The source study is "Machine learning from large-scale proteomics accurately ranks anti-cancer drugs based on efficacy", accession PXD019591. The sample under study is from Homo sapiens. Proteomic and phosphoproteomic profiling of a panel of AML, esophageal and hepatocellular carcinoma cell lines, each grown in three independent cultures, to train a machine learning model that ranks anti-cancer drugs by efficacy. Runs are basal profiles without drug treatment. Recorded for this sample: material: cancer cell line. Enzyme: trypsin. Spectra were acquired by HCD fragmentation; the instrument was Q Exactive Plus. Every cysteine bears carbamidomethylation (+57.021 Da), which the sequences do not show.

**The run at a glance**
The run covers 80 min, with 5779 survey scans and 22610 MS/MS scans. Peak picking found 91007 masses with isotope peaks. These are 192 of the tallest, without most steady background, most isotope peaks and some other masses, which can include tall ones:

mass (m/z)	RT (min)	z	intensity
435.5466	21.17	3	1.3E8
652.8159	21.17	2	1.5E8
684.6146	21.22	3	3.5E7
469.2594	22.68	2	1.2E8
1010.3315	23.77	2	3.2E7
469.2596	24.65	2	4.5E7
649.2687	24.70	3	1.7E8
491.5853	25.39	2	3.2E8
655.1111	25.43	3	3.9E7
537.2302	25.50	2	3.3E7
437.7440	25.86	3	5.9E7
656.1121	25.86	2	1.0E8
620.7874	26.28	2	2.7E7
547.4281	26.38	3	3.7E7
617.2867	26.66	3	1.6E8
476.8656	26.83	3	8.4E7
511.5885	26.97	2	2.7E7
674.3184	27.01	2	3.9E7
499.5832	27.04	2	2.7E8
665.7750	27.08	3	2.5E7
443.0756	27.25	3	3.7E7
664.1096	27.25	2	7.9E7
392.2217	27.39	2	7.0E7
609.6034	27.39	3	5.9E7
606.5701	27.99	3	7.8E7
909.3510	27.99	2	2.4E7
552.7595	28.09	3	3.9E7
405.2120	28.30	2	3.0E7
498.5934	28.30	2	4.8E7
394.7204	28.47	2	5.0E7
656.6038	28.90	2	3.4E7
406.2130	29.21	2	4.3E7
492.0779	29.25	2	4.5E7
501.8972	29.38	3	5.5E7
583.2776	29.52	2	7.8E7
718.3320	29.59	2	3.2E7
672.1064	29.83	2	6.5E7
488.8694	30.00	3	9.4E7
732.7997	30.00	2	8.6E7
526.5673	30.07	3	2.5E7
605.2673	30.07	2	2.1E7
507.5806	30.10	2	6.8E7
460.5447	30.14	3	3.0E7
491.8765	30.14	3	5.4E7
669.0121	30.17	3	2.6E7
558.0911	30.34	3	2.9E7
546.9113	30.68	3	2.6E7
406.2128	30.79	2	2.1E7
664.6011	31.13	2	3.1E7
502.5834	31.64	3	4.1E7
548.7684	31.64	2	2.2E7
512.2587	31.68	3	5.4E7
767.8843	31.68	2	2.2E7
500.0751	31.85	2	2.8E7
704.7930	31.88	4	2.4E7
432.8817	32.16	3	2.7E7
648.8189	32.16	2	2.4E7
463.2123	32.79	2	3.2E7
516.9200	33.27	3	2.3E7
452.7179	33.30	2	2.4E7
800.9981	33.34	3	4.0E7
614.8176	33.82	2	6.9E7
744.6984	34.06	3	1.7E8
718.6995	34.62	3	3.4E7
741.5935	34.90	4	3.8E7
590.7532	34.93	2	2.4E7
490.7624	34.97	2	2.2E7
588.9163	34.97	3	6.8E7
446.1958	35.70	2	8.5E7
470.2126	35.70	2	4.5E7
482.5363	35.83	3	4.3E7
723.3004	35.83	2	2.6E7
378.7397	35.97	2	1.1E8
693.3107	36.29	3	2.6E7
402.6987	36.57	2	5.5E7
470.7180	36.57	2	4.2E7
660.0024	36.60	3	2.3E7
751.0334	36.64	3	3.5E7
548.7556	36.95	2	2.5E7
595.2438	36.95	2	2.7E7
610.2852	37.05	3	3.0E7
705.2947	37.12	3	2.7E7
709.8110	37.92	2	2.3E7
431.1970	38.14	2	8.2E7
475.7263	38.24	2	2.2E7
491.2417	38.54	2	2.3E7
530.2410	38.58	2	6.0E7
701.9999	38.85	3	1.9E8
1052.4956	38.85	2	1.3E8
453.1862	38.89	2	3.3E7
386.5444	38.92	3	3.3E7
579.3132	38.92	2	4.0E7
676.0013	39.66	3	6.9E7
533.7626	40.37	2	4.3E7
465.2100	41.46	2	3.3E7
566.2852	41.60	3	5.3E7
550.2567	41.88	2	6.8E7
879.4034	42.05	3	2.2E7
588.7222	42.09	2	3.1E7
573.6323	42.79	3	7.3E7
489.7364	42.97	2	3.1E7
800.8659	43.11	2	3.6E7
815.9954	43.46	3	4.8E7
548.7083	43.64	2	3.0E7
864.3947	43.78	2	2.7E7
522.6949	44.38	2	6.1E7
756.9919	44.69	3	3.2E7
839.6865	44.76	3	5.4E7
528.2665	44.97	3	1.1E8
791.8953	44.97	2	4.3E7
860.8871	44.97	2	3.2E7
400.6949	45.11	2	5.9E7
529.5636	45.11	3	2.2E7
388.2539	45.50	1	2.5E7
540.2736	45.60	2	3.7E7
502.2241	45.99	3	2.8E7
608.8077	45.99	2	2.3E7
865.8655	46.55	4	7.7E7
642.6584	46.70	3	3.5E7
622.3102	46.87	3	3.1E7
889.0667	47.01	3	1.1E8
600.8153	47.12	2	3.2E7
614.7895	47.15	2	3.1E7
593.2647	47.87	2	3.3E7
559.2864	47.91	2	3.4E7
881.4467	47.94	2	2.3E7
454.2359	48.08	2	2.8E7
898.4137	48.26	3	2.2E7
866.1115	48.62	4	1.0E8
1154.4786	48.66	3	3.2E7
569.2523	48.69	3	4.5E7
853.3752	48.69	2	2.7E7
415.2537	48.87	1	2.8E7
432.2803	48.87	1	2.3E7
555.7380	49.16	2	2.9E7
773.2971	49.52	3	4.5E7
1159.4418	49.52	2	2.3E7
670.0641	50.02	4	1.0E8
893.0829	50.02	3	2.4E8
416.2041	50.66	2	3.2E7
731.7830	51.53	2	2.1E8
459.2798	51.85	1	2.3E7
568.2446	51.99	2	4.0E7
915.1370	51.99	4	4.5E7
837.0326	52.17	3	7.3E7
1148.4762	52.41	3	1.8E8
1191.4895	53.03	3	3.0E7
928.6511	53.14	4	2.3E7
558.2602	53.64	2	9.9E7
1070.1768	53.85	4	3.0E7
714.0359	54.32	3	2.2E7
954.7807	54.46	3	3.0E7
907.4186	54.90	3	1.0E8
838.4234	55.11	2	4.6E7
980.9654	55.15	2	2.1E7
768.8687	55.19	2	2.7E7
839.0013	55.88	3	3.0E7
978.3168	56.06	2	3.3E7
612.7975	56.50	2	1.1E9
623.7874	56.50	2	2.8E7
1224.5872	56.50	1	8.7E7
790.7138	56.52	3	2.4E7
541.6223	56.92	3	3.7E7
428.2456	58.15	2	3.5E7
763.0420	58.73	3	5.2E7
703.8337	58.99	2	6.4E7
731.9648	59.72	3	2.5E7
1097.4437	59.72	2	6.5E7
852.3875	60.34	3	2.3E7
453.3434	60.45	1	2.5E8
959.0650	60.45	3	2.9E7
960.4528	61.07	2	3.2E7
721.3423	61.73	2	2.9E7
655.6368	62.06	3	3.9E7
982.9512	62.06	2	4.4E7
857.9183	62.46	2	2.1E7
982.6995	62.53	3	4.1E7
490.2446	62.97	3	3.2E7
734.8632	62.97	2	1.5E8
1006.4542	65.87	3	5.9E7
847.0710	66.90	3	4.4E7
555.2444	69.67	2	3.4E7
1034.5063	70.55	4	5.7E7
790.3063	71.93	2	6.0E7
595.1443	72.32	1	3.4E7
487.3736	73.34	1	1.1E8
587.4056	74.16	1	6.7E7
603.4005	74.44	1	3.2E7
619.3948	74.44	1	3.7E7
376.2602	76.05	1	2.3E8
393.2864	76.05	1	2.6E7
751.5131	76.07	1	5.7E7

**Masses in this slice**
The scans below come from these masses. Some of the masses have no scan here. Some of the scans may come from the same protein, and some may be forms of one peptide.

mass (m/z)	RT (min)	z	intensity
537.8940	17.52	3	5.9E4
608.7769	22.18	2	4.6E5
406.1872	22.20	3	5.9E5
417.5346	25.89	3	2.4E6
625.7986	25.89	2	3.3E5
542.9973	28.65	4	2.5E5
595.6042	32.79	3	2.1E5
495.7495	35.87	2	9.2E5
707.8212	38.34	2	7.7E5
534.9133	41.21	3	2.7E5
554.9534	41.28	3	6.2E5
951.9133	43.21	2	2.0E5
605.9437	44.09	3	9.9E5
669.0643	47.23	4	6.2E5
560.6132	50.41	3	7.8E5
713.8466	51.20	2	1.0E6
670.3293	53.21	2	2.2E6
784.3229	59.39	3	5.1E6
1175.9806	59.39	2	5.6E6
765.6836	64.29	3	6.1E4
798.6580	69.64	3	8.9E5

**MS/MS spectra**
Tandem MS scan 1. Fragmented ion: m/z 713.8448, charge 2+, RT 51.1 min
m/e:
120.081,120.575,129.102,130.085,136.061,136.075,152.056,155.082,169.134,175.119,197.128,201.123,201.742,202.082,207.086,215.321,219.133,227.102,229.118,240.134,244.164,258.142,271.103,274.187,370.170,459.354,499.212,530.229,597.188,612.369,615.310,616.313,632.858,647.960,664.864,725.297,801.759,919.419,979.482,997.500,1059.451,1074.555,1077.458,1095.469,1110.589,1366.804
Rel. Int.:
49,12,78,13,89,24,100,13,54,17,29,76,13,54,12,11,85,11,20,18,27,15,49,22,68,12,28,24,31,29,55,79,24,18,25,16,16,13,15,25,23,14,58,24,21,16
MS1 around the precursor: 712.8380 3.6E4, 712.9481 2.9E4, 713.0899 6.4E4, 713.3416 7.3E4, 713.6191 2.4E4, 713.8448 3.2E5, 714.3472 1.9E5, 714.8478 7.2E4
Best candidate: SNS[Phospho]VEKPVSSILS - 98%
Source protein: Ena/VASP-like protein (EVL, Q9UI08)
Peak annotations: 201.123 = y2-H2O; 202.082 = b2; 219.133 = y2; 271.103 = b3-H3PO4; 370.170 = b4-H3PO4; 499.212 = b5-H3PO4; 597.188 = b5; 997.500 = b10-H3PO4; 1077.458 = b10-H2O; 1095.469 = b10

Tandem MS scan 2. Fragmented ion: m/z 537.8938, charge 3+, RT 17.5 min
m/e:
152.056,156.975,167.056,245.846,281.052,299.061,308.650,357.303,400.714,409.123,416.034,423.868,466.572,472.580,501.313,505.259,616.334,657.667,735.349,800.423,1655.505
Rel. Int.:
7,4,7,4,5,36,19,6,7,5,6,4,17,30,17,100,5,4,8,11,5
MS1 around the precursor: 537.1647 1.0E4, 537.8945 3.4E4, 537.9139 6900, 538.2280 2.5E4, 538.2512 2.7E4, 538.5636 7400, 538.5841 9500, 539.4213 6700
Best candidate: S[Phospho]PHRSS[Phospho]PSDTRPK - 55% or S[Phospho]PHRS[Phospho]SPSDTRPK - 20% or SPHRS[Phospho]S[Phospho]PSDTRPK - 15%
Localization is not certain.
Source protein: PHD finger protein 6 (PHF6, Q8IWS0)
Peak annotations (first sequence): 400.714 = y7^2+; 501.313 = y4; 616.334 = y5; 800.423 = y7

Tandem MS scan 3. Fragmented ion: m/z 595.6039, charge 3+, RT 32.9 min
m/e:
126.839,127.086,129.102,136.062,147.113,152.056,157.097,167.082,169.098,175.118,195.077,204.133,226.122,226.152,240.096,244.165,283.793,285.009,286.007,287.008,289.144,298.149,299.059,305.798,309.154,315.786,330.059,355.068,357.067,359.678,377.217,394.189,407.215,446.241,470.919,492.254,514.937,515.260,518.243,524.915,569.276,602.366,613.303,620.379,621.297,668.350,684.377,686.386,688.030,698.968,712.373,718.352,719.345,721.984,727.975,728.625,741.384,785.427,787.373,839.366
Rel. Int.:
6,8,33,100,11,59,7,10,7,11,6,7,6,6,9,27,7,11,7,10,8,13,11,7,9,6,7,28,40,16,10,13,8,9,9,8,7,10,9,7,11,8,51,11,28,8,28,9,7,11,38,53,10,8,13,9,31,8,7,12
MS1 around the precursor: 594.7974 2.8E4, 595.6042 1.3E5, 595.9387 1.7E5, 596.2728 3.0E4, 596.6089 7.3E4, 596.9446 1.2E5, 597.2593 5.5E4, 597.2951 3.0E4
Best candidate: RPGNSTVTSS[Phospho]PPVT[Phospho]PK - 90% or RPGNSTVTS[Phospho]SPPVT[Phospho]PK - 5%
Localization is not certain.
Source protein: Treslin (TICRR, Q7Z2Z1)
Peak annotations (first sequence): 129.102 = y1-H2O; 147.113 = y1; 244.165 = y2; 298.149 = b6-H2O^2+; 359.678 = y6^2+; 394.189 = y7-H3PO4^2+; 407.215 = b8^2+; 613.303 = b6; 620.379 = y6-H3PO4; 621.297 = y5; 684.377 = a7; 712.373 = b7; 718.352 = y6; 787.373 = y7-H3PO4

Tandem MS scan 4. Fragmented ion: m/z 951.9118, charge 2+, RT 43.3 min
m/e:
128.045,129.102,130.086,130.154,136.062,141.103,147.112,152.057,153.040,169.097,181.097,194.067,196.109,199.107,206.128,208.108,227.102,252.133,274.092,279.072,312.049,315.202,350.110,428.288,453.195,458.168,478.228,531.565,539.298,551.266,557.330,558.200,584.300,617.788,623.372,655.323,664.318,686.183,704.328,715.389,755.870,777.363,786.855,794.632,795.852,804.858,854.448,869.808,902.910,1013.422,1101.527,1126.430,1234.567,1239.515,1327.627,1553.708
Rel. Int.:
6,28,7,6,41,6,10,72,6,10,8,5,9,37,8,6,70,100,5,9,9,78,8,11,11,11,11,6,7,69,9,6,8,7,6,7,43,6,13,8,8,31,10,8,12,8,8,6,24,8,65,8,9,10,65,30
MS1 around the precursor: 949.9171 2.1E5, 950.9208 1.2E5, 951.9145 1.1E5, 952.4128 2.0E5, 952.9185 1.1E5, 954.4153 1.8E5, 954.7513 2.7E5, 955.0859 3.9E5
Best candidate: T[Phospho]PAPEPEPCEASELPAK - 99%
Source protein: Cip1-interacting zinc finger protein (CIZ1, Q9ULV3)
Peak annotations: 129.102 = y1-H2O; 130.086 = y1-NH3; 141.103 = internal PA-CO; 147.112 = y1; 169.097 = internal PA; 181.097 = b2-H3PO4; 199.107 = internal PE-CO; 227.102 = internal PE; 252.133 = b3-H3PO4; 279.072 = b2; 315.202 = y3; 350.110 = b3; 428.288 = y4; 453.195 = internal PEPE; 458.168 = internal PCEA; 478.228 = b5-H3PO4; 551.266 = y10^2+; 557.330 = y5; 558.200 = b5-H2O; 664.318 = y12^2+; 704.328 = b7-H3PO4; 715.389 = y7; 777.363 = y14^2+; 902.910 = precursor-H3PO4^2+; 1101.527 = y10; 1327.627 = y12; 1553.708 = y14

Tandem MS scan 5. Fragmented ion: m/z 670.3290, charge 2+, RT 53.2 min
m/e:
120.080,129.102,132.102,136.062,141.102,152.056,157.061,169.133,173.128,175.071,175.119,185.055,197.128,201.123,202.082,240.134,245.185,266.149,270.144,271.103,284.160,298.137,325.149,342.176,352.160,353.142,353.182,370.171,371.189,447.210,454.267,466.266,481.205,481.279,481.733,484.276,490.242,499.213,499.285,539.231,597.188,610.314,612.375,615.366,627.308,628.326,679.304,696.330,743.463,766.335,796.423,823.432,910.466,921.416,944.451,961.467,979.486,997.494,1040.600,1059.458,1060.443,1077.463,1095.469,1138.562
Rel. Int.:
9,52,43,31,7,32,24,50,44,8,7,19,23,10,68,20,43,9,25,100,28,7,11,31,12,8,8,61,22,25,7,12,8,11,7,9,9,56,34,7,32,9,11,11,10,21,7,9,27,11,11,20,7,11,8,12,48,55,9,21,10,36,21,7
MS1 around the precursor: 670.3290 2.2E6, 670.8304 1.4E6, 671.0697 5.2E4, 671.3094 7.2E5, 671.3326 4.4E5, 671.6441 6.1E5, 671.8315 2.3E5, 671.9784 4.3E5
Compared with scan 1, the neutral mass is about 87.03 Da lighter. Shared peaks include scan 1's b2, b5 and b10. Moved by the same mass: scan 1's y2 to 132.102 (y1 here).
Best candidate: SNS[Phospho]VEKPVSSIL - 99%
Source protein: Ena/VASP-like protein (EVL, Q9UI08)
Peak annotations: 132.102 = y1; 157.061 = internal SS-H2O; 169.133 = internal PV-CO; 173.128 = internal SI-CO; 175.071 = internal SS; 185.055 = b2-NH3; 197.128 = internal PV; 201.123 = internal SI; 202.082 = b2; 245.185 = y2; 266.149 = internal PVS-H2O; 271.103 = b3-H3PO4; 284.160 = internal PVS; 370.171 = b4-H3PO4; 371.189 = internal PVSS; 454.267 = internal VEKP; 484.276 = internal PVSSI; 499.213 = b5-H3PO4; 539.231 = b10-H2O^2+; 597.188 = b5; 615.366 = y6; 627.308 = b6-H3PO4; 743.463 = y7; 823.432 = b8-H3PO4; 910.466 = b9-H3PO4; 921.416 = b8; 997.494 = b10-H3PO4; 1040.600 = y10-H3PO4; 1077.463 = b10-H2O; 1095.469 = b10; 1138.562 = y10

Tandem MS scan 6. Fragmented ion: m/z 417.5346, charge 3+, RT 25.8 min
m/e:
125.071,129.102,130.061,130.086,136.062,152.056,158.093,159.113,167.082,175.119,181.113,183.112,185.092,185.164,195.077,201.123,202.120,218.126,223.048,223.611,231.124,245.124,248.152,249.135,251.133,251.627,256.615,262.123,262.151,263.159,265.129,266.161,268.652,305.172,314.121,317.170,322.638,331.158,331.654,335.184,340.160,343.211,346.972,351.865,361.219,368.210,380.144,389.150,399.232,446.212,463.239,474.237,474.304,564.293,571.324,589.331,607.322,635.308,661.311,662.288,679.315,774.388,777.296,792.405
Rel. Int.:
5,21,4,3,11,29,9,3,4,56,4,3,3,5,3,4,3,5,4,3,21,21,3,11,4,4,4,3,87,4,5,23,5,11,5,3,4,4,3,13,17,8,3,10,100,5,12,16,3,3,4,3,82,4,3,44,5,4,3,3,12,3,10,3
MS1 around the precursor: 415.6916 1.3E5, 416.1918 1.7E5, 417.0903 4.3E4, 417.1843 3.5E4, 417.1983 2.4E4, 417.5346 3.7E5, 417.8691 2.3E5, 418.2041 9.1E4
Best candidate: KHS[Phospho]QTDLVSR - 98%
Source protein: Tumor protein p53-inducible protein 11 (TP53I11, O14683)
Peak annotations: 125.071 = b2-NH3^2+; 158.093 = y1-NH3; 175.119 = y1; 181.113 = y3^2+; 245.124 = y2-NH3; 248.152 = b2-H2O; 249.135 = b2-NH3; 262.151 = y2; 266.161 = b2; 335.184 = b3-H3PO4; 340.160 = b6-H3PO4^2+; 343.211 = y3-H2O; 361.219 = y3; 380.144 = b6-H2O^2+; 389.150 = b6^2+; 463.239 = b4-H3PO4; 474.304 = y4; 564.293 = b5-H3PO4; 571.324 = y5-H2O; 589.331 = y5; 679.315 = b6-H3PO4; 777.296 = b6; 792.405 = b7-H3PO4

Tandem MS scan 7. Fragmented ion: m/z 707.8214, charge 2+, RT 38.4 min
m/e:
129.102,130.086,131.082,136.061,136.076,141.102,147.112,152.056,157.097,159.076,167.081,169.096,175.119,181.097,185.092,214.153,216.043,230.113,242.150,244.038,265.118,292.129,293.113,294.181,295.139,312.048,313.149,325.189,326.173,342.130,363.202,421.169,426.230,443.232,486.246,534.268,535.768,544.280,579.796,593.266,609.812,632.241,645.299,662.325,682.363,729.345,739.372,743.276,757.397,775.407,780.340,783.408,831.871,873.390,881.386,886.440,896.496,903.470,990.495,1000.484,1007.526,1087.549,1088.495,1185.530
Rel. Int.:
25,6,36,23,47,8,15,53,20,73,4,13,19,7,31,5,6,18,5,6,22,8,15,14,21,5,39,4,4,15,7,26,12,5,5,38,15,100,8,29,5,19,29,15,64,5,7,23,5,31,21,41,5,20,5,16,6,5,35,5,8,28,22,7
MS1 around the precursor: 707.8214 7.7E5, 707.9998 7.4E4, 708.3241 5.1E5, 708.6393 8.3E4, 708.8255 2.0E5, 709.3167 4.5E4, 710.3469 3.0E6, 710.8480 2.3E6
Best candidate: SAAPSQLQGNS[Phospho]FK - 99%
Source protein: DNA repair and recombination protein RAD54B (RAD54B, Q9Y620)
Peak annotations: 129.102 = y1-H2O; 130.086 = y1-NH3; 131.082 = a2; 141.102 = internal AP-CO; 147.112 = y1; 157.097 = internal PS-CO; 159.076 = b2; 167.081 = internal PS-H2O; 169.096 = internal AP; 185.092 = internal PS; 214.153 = internal QL-CO; 230.113 = b3; 242.150 = internal QL; 294.181 = y2; 295.139 = internal PSQ-H2O; 313.149 = internal PSQ; 363.202 = y3-H3PO4; 534.268 = y5-H3PO4; 544.280 = y10-H3PO4^2+; 579.796 = y11-H3PO4^2+; 593.266 = y10^2+; 632.241 = y5; 662.325 = y6-H3PO4; 743.276 = y6-NH3; 775.407 = y7-H3PO4; 783.408 = b8; 873.390 = y7; 903.470 = y8-H3PO4; 990.495 = y9-H3PO4; 1087.549 = y10-H3PO4; 1185.530 = y10

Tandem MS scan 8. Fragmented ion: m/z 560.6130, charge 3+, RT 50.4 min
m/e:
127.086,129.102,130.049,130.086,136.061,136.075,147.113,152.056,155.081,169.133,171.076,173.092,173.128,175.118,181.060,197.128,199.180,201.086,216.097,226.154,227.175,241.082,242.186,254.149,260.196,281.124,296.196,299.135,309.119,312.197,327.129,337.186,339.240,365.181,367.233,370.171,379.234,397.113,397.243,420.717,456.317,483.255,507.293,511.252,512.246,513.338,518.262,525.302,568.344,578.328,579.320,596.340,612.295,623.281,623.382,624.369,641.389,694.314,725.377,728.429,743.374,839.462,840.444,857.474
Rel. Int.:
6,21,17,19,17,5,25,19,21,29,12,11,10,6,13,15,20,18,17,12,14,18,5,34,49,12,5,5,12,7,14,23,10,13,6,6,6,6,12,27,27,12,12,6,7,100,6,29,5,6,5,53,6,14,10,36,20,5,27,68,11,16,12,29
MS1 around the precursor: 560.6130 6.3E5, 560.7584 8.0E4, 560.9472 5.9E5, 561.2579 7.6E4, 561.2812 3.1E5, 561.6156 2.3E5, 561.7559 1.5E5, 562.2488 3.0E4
Best candidate: LLS[Phospho]TQAEESQGPVLK - 80% or LLST[Phospho]QAEESQGPVLK - 20%
Localization is not certain.
Source protein: Pro-interleukin-16 (IL16, Q14005)
Peak annotations (first sequence): 127.086 = internal GP-CO; 129.102 = y1-H2O; 130.086 = y1-NH3; 147.113 = y1; 155.081 = internal GP; 169.133 = internal PV-CO; 173.092 = internal AE-CO; 197.128 = internal PV; 199.180 = a2; 201.086 = internal AE; 216.097 = internal SQ; 227.175 = b2; 242.186 = y2-H2O; 254.149 = internal GPV; 260.196 = y2; 296.196 = b3-H3PO4; 367.233 = internal GPVL; 370.171 = internal SQGP; 397.113 = internal S[Phospho]TQ; 397.243 = b4-H3PO4; 456.317 = y4; 513.338 = y5; 525.302 = b5-H3PO4; 596.340 = b6-H3PO4; 623.281 = b5; 624.369 = y6-NH3; 694.314 = b6; 725.377 = b7-H3PO4; 728.429 = y7; 839.462 = y8-H2O; 840.444 = y8-NH3; 857.474 = y8

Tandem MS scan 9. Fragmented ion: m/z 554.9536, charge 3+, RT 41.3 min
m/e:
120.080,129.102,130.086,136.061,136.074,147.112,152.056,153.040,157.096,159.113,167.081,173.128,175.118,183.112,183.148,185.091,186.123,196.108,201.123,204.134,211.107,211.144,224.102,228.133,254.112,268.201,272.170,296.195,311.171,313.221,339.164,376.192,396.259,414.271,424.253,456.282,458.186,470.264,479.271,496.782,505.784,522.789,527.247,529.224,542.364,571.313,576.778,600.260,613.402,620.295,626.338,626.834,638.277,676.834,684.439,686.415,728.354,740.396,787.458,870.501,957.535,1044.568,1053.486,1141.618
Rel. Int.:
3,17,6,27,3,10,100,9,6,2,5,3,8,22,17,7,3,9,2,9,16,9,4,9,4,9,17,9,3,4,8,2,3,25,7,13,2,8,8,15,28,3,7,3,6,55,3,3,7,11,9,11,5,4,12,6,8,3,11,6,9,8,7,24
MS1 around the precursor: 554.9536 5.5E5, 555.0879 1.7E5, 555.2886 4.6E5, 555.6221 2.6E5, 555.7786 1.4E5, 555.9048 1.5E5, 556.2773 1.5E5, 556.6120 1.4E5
Best candidate: LS[Phospho]LQPSSGEAAKPLGK - 99%
Source protein: Pro-interleukin-16 (IL16, Q14005)
Peak annotations: 129.102 = y1-H2O; 130.086 = y1-NH3; 147.112 = y1; 159.113 = y3^2+; 183.112 = b2-H3PO4; 186.123 = y2-H2O; 204.134 = y2; 296.195 = b3-H3PO4; 396.259 = y4-H2O; 414.271 = y4; 424.253 = b4-H3PO4; 458.186 = internal PSSGE; 470.264 = y10-H2O^2+; 479.271 = y10^2+; 522.789 = y11^2+; 529.224 = internal PSSGEA; 542.364 = y5; 571.313 = y12^2+; 613.402 = y6; 626.338 = y13-H2O^2+; 626.834 = y13-NH3^2+; 684.439 = y7; 870.501 = y9; 957.535 = y10; 1044.568 = y11; 1141.618 = y12

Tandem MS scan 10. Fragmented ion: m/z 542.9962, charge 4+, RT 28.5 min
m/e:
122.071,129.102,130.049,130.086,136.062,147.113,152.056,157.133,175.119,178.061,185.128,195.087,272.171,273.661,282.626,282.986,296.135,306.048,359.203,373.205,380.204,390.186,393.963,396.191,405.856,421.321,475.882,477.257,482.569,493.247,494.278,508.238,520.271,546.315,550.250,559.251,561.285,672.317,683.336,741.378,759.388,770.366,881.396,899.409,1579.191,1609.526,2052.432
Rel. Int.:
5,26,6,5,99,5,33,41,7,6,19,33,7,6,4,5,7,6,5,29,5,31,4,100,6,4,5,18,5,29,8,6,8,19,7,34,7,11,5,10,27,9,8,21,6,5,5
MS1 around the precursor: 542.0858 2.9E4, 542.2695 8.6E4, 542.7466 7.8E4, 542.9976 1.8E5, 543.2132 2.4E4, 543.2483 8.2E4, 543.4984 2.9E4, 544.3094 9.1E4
Best candidate: GHTDTEGRPPS[Phospho]PPPTSTPEK selected as M+1 - 70% or GHTDT[Phospho]EGRPPSPPPTSTPEK selected as M+1 - 15%
Localization is not certain.
Source protein: Heat shock factor protein 1 (HSF1, Q00613)
Peak annotations (first sequence): 129.102 = y1-H2O; 130.086 = y1-NH3; 147.113 = y1; 195.087 = b2; 296.135 = b3; 373.205 = y3; 380.204 = y7^2+; 477.257 = y9^2+; 559.251 = b11-H3PO4^2+; 561.285 = y5; 741.378 = y7-H2O; 759.388 = y7

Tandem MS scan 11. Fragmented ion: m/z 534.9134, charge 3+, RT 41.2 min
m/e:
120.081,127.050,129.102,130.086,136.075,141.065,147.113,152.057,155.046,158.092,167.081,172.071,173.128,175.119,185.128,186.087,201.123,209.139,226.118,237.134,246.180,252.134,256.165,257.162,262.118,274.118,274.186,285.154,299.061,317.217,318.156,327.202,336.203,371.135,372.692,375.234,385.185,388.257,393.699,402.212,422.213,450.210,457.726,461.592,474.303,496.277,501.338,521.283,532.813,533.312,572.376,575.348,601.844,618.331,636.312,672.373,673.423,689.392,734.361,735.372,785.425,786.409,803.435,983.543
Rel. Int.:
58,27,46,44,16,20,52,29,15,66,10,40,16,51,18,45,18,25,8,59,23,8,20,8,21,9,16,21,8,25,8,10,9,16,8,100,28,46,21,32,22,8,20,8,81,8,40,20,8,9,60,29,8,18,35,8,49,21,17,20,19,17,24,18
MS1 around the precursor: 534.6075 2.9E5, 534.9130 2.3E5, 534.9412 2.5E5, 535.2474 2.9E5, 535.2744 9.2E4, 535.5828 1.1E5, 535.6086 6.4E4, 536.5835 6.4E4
Best candidate: GNFNS[Phospho]TVNNTVTVR - 70% or GNFNST[Phospho]VNNTVTVR - 30%
Localization is not certain.
Source protein: Dedicator of cytokinesis protein 10 (DOCK10, Q96BY6)
Peak annotations (first sequence): 120.081 = imm. F; 155.046 = b2-NH3; 158.092 = y1-NH3; 172.071 = b2; 175.119 = y1; 257.162 = y2-NH3; 274.186 = y2; 375.234 = y3; 474.303 = y4; 575.348 = y5; 689.392 = y6; 785.425 = y7-H2O; 786.409 = y7-NH3; 803.435 = y7

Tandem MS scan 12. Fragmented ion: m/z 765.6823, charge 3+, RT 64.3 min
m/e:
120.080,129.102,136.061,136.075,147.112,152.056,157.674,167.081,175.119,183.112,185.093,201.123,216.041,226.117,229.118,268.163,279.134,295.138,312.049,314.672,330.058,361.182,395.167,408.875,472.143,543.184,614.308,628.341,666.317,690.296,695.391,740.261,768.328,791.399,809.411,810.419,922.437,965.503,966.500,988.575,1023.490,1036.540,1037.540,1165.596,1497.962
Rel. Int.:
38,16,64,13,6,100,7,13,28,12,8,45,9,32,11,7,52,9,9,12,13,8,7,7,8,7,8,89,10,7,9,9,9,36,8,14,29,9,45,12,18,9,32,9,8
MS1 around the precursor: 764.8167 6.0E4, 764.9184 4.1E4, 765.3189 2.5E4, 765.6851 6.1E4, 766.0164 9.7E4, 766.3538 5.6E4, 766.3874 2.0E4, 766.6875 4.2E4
Best candidate: DLY[Phospho]ANTVLSGGTTMYPGIADR - 90%
Source protein: Actin, cytoplasmic 2 (ACTG1, P63261) (or a close relative)
Peak annotations: 136.075 = imm. Y; 175.119 = y1; 201.123 = a2; 216.041 = imm. Y(ph); 229.118 = b2; 268.163 = internal PGI; 314.672 = y6^2+; 361.182 = y3; 472.143 = b3; 543.184 = b4; 628.341 = y6; 740.261 = b6-H2O; 791.399 = y7; 922.437 = y8; 1023.490 = y9

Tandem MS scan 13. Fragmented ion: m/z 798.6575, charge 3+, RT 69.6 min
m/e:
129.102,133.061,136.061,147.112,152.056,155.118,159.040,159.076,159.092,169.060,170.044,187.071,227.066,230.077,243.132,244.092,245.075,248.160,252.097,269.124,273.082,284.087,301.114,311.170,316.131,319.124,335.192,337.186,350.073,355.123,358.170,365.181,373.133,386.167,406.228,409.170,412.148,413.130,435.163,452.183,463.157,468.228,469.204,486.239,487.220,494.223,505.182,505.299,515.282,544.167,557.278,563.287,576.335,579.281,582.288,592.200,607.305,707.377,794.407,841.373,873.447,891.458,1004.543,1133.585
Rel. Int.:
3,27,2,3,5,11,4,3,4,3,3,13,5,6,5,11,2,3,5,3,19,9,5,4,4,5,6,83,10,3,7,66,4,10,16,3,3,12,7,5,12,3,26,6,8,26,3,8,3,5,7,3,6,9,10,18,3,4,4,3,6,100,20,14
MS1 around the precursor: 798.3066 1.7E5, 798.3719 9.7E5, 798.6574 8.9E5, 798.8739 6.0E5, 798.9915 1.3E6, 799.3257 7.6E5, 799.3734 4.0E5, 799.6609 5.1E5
Best candidate: [Carbamyl]-DNLTLWTSENQGDEGDAGEGEN - 40%
Source protein: 14-3-3 protein beta/alpha (YWHAB, P31946), if the peptide is right
Peak annotations: 133.061 = y1; 159.040 = b1; 159.092 = imm. W; 244.092 = y2-H2O; 245.075 = y2-NH3; 273.082 = b2; 301.114 = y3-H2O; 319.124 = y3; 358.170 = a3; 373.133 = internal EGDA; 386.167 = b3; 469.204 = b4-H2O; 505.182 = y5; 582.288 = b5-H2O

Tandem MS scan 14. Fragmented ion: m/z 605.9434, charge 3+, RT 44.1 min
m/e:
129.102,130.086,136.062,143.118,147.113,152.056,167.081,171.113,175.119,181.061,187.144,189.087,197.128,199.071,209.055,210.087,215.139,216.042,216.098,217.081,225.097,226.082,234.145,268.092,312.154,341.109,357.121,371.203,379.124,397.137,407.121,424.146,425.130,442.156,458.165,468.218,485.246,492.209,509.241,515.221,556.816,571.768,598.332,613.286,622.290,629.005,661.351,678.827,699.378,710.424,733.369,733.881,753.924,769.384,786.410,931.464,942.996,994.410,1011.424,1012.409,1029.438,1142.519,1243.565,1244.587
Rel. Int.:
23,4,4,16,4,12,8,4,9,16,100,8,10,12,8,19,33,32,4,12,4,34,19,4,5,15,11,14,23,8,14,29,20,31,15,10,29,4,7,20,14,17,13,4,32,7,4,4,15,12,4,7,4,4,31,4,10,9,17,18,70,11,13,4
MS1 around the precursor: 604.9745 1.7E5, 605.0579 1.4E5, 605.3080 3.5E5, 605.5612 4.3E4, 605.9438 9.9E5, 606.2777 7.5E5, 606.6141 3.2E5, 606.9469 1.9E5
Best candidate: ENDTITIY[Phospho]STINHSK - 99%
Source protein: SLAM family member 6 (SLAMF6, Q96DU3)
Peak annotations: 129.102 = y1-H2O; 130.086 = y1-NH3; 147.113 = y1; 187.144 = internal TI-CO; 189.087 = internal ST; 197.128 = internal TI-H2O; 199.071 = internal DT-H2O; 215.139 = internal TI; 216.042 = imm. Y(ph); 216.098 = a2; 217.081 = internal DT; 225.097 = internal HS; 226.082 = b2-H2O; 234.145 = y2; 341.109 = b3-H2O; 357.121 = internal IY[Phospho]; 371.203 = y3; 442.156 = b4-H2O; 458.165 = internal TIY[Phospho]; 468.218 = y4-NH3; 485.246 = y4; 515.221 = y8^2+; 571.768 = y9^2+; 598.332 = y5; 613.286 = y10-H2O^2+; 622.290 = y10^2+; 678.827 = y11^2+; 699.378 = y6; 786.410 = y7; 1011.424 = y8-H2O; 1012.409 = b8-H2O; 1029.438 = y8; 1142.519 = y9; 1243.565 = y10

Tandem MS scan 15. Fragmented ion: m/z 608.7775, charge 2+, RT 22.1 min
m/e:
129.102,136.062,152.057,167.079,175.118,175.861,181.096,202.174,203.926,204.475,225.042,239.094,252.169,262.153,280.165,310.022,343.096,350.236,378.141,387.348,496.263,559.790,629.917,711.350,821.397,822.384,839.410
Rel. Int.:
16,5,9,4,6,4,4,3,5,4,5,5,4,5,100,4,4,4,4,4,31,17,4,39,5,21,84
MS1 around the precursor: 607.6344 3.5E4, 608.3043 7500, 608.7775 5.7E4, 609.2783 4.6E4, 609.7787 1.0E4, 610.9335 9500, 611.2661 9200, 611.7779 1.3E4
Best candidate: S[Phospho]PLQSQPHSR - 99%
Source protein: Ena/VASP-like protein (EVL, Q9UI08)
Peak annotations: 167.079 = b2-H3PO4; 175.118 = y1; 262.153 = y2; 280.165 = b3-H3PO4; 378.141 = b3; 496.263 = y4; 559.790 = precursor-H3PO4^2+; 711.350 = y6; 821.397 = y7-H2O; 822.384 = y7-NH3; 839.410 = y7

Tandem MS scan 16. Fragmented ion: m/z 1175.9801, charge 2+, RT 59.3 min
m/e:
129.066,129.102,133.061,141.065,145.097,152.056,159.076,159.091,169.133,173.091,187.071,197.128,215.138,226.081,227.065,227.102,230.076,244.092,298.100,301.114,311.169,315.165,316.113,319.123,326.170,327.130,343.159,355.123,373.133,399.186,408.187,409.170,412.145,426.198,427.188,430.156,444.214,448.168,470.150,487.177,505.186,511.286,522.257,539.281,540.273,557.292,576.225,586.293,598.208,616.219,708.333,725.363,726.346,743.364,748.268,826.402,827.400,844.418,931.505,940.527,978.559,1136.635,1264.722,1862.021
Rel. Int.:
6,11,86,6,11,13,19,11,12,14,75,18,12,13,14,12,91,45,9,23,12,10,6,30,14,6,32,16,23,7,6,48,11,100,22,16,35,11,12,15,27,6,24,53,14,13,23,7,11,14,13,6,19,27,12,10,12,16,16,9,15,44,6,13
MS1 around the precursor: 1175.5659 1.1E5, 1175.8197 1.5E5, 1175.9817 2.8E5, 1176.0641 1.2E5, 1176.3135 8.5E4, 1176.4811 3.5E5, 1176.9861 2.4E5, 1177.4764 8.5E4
Best candidate: DNLTLWTSENQGDEGDAGEGEN - 99%
Source protein: 14-3-3 protein beta/alpha (YWHAB, P31946)
Peak annotations: 129.066 = internal AG; 133.061 = y1; 159.076 = internal EG-CO; 159.091 = imm. W; 187.071 = internal EG; 197.128 = internal LT-H2O; 215.138 = internal LT; 230.076 = b2; 244.092 = y2-H2O; 298.100 = internal EGE-H2O; 301.114 = y3-H2O; 315.165 = a3; 316.113 = internal EGE; 319.123 = y3; 343.159 = b3; 373.133 = internal EGDA; 426.198 = b4-H2O; 427.188 = b4-NH3; 430.156 = y4-H2O; 444.214 = b4; 448.168 = y4; 487.177 = y5-H2O; 505.186 = y5; 539.281 = b5-H2O; 540.273 = b5-NH3; 557.292 = b5; 576.225 = y6; 725.363 = b6-H2O; 726.346 = b6-NH3; 743.364 = b6; 748.268 = y8; 826.402 = b7-H2O; 827.400 = b7-NH3; 844.418 = b7

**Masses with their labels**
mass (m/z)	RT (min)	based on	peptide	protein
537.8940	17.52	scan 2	S[Phospho]PHRSS[Phospho]PSDTRPK (site uncertain)	PHF6
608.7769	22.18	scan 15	S[Phospho]PLQSQPHSR	EVL
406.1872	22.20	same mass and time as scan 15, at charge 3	S[Phospho]PLQSQPHSR	EVL
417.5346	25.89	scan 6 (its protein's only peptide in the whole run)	KHS[Phospho]QTDLVSR	TP53I11 (rests on one peptide)
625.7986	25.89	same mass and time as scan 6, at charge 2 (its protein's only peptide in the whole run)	KHS[Phospho]QTDLVSR	TP53I11 (rests on one peptide)
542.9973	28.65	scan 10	GHTDTEGRPPS[Phospho]PPPTSTPEK selected as M+1 (site uncertain)	HSF1
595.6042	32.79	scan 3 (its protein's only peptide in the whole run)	RPGNSTVTSS[Phospho]PPVT[Phospho]PK (site uncertain)	TICRR (rests on one peptide)
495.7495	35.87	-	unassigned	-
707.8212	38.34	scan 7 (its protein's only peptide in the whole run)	SAAPSQLQGNS[Phospho]FK	RAD54B (rests on one peptide)
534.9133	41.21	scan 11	GNFNS[Phospho]TVNNTVTVR (site uncertain)	DOCK10
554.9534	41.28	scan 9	LS[Phospho]LQPSSGEAAKPLGK	IL16
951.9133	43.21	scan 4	T[Phospho]PAPEPEPCEASELPAK	CIZ1
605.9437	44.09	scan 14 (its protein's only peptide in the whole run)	ENDTITIY[Phospho]STINHSK	SLAMF6 (rests on one peptide)
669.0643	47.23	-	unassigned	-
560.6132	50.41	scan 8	LLS[Phospho]TQAEESQGPVLK (site uncertain)	IL16
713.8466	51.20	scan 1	SNS[Phospho]VEKPVSSILS	EVL
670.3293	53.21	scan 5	SNS[Phospho]VEKPVSSIL	EVL
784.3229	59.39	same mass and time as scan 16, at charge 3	DNLTLWTSENQGDEGDAGEGEN	YWHAB
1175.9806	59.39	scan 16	DNLTLWTSENQGDEGDAGEGEN	YWHAB
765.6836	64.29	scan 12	DLY[Phospho]ANTVLSGGTTMYPGIADR	ACTG1 (or a close relative)
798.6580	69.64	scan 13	[Carbamyl]-DNLTLWTSENQGDEGDAGEGEN (only a guess)	YWHAB, if the peptide is right

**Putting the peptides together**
- Scans 1, 5 and 15: 3 peptides of Ena/VASP-like protein (EVL, Q9UI08). These scans cover residues 329-341 and 354-363 of its 416 residues.
- Scans 8 and 9: 2 peptides of Pro-interleukin-16 (IL16, Q14005). These scans cover residues 862-877 and 944-958 of its 1332 residues.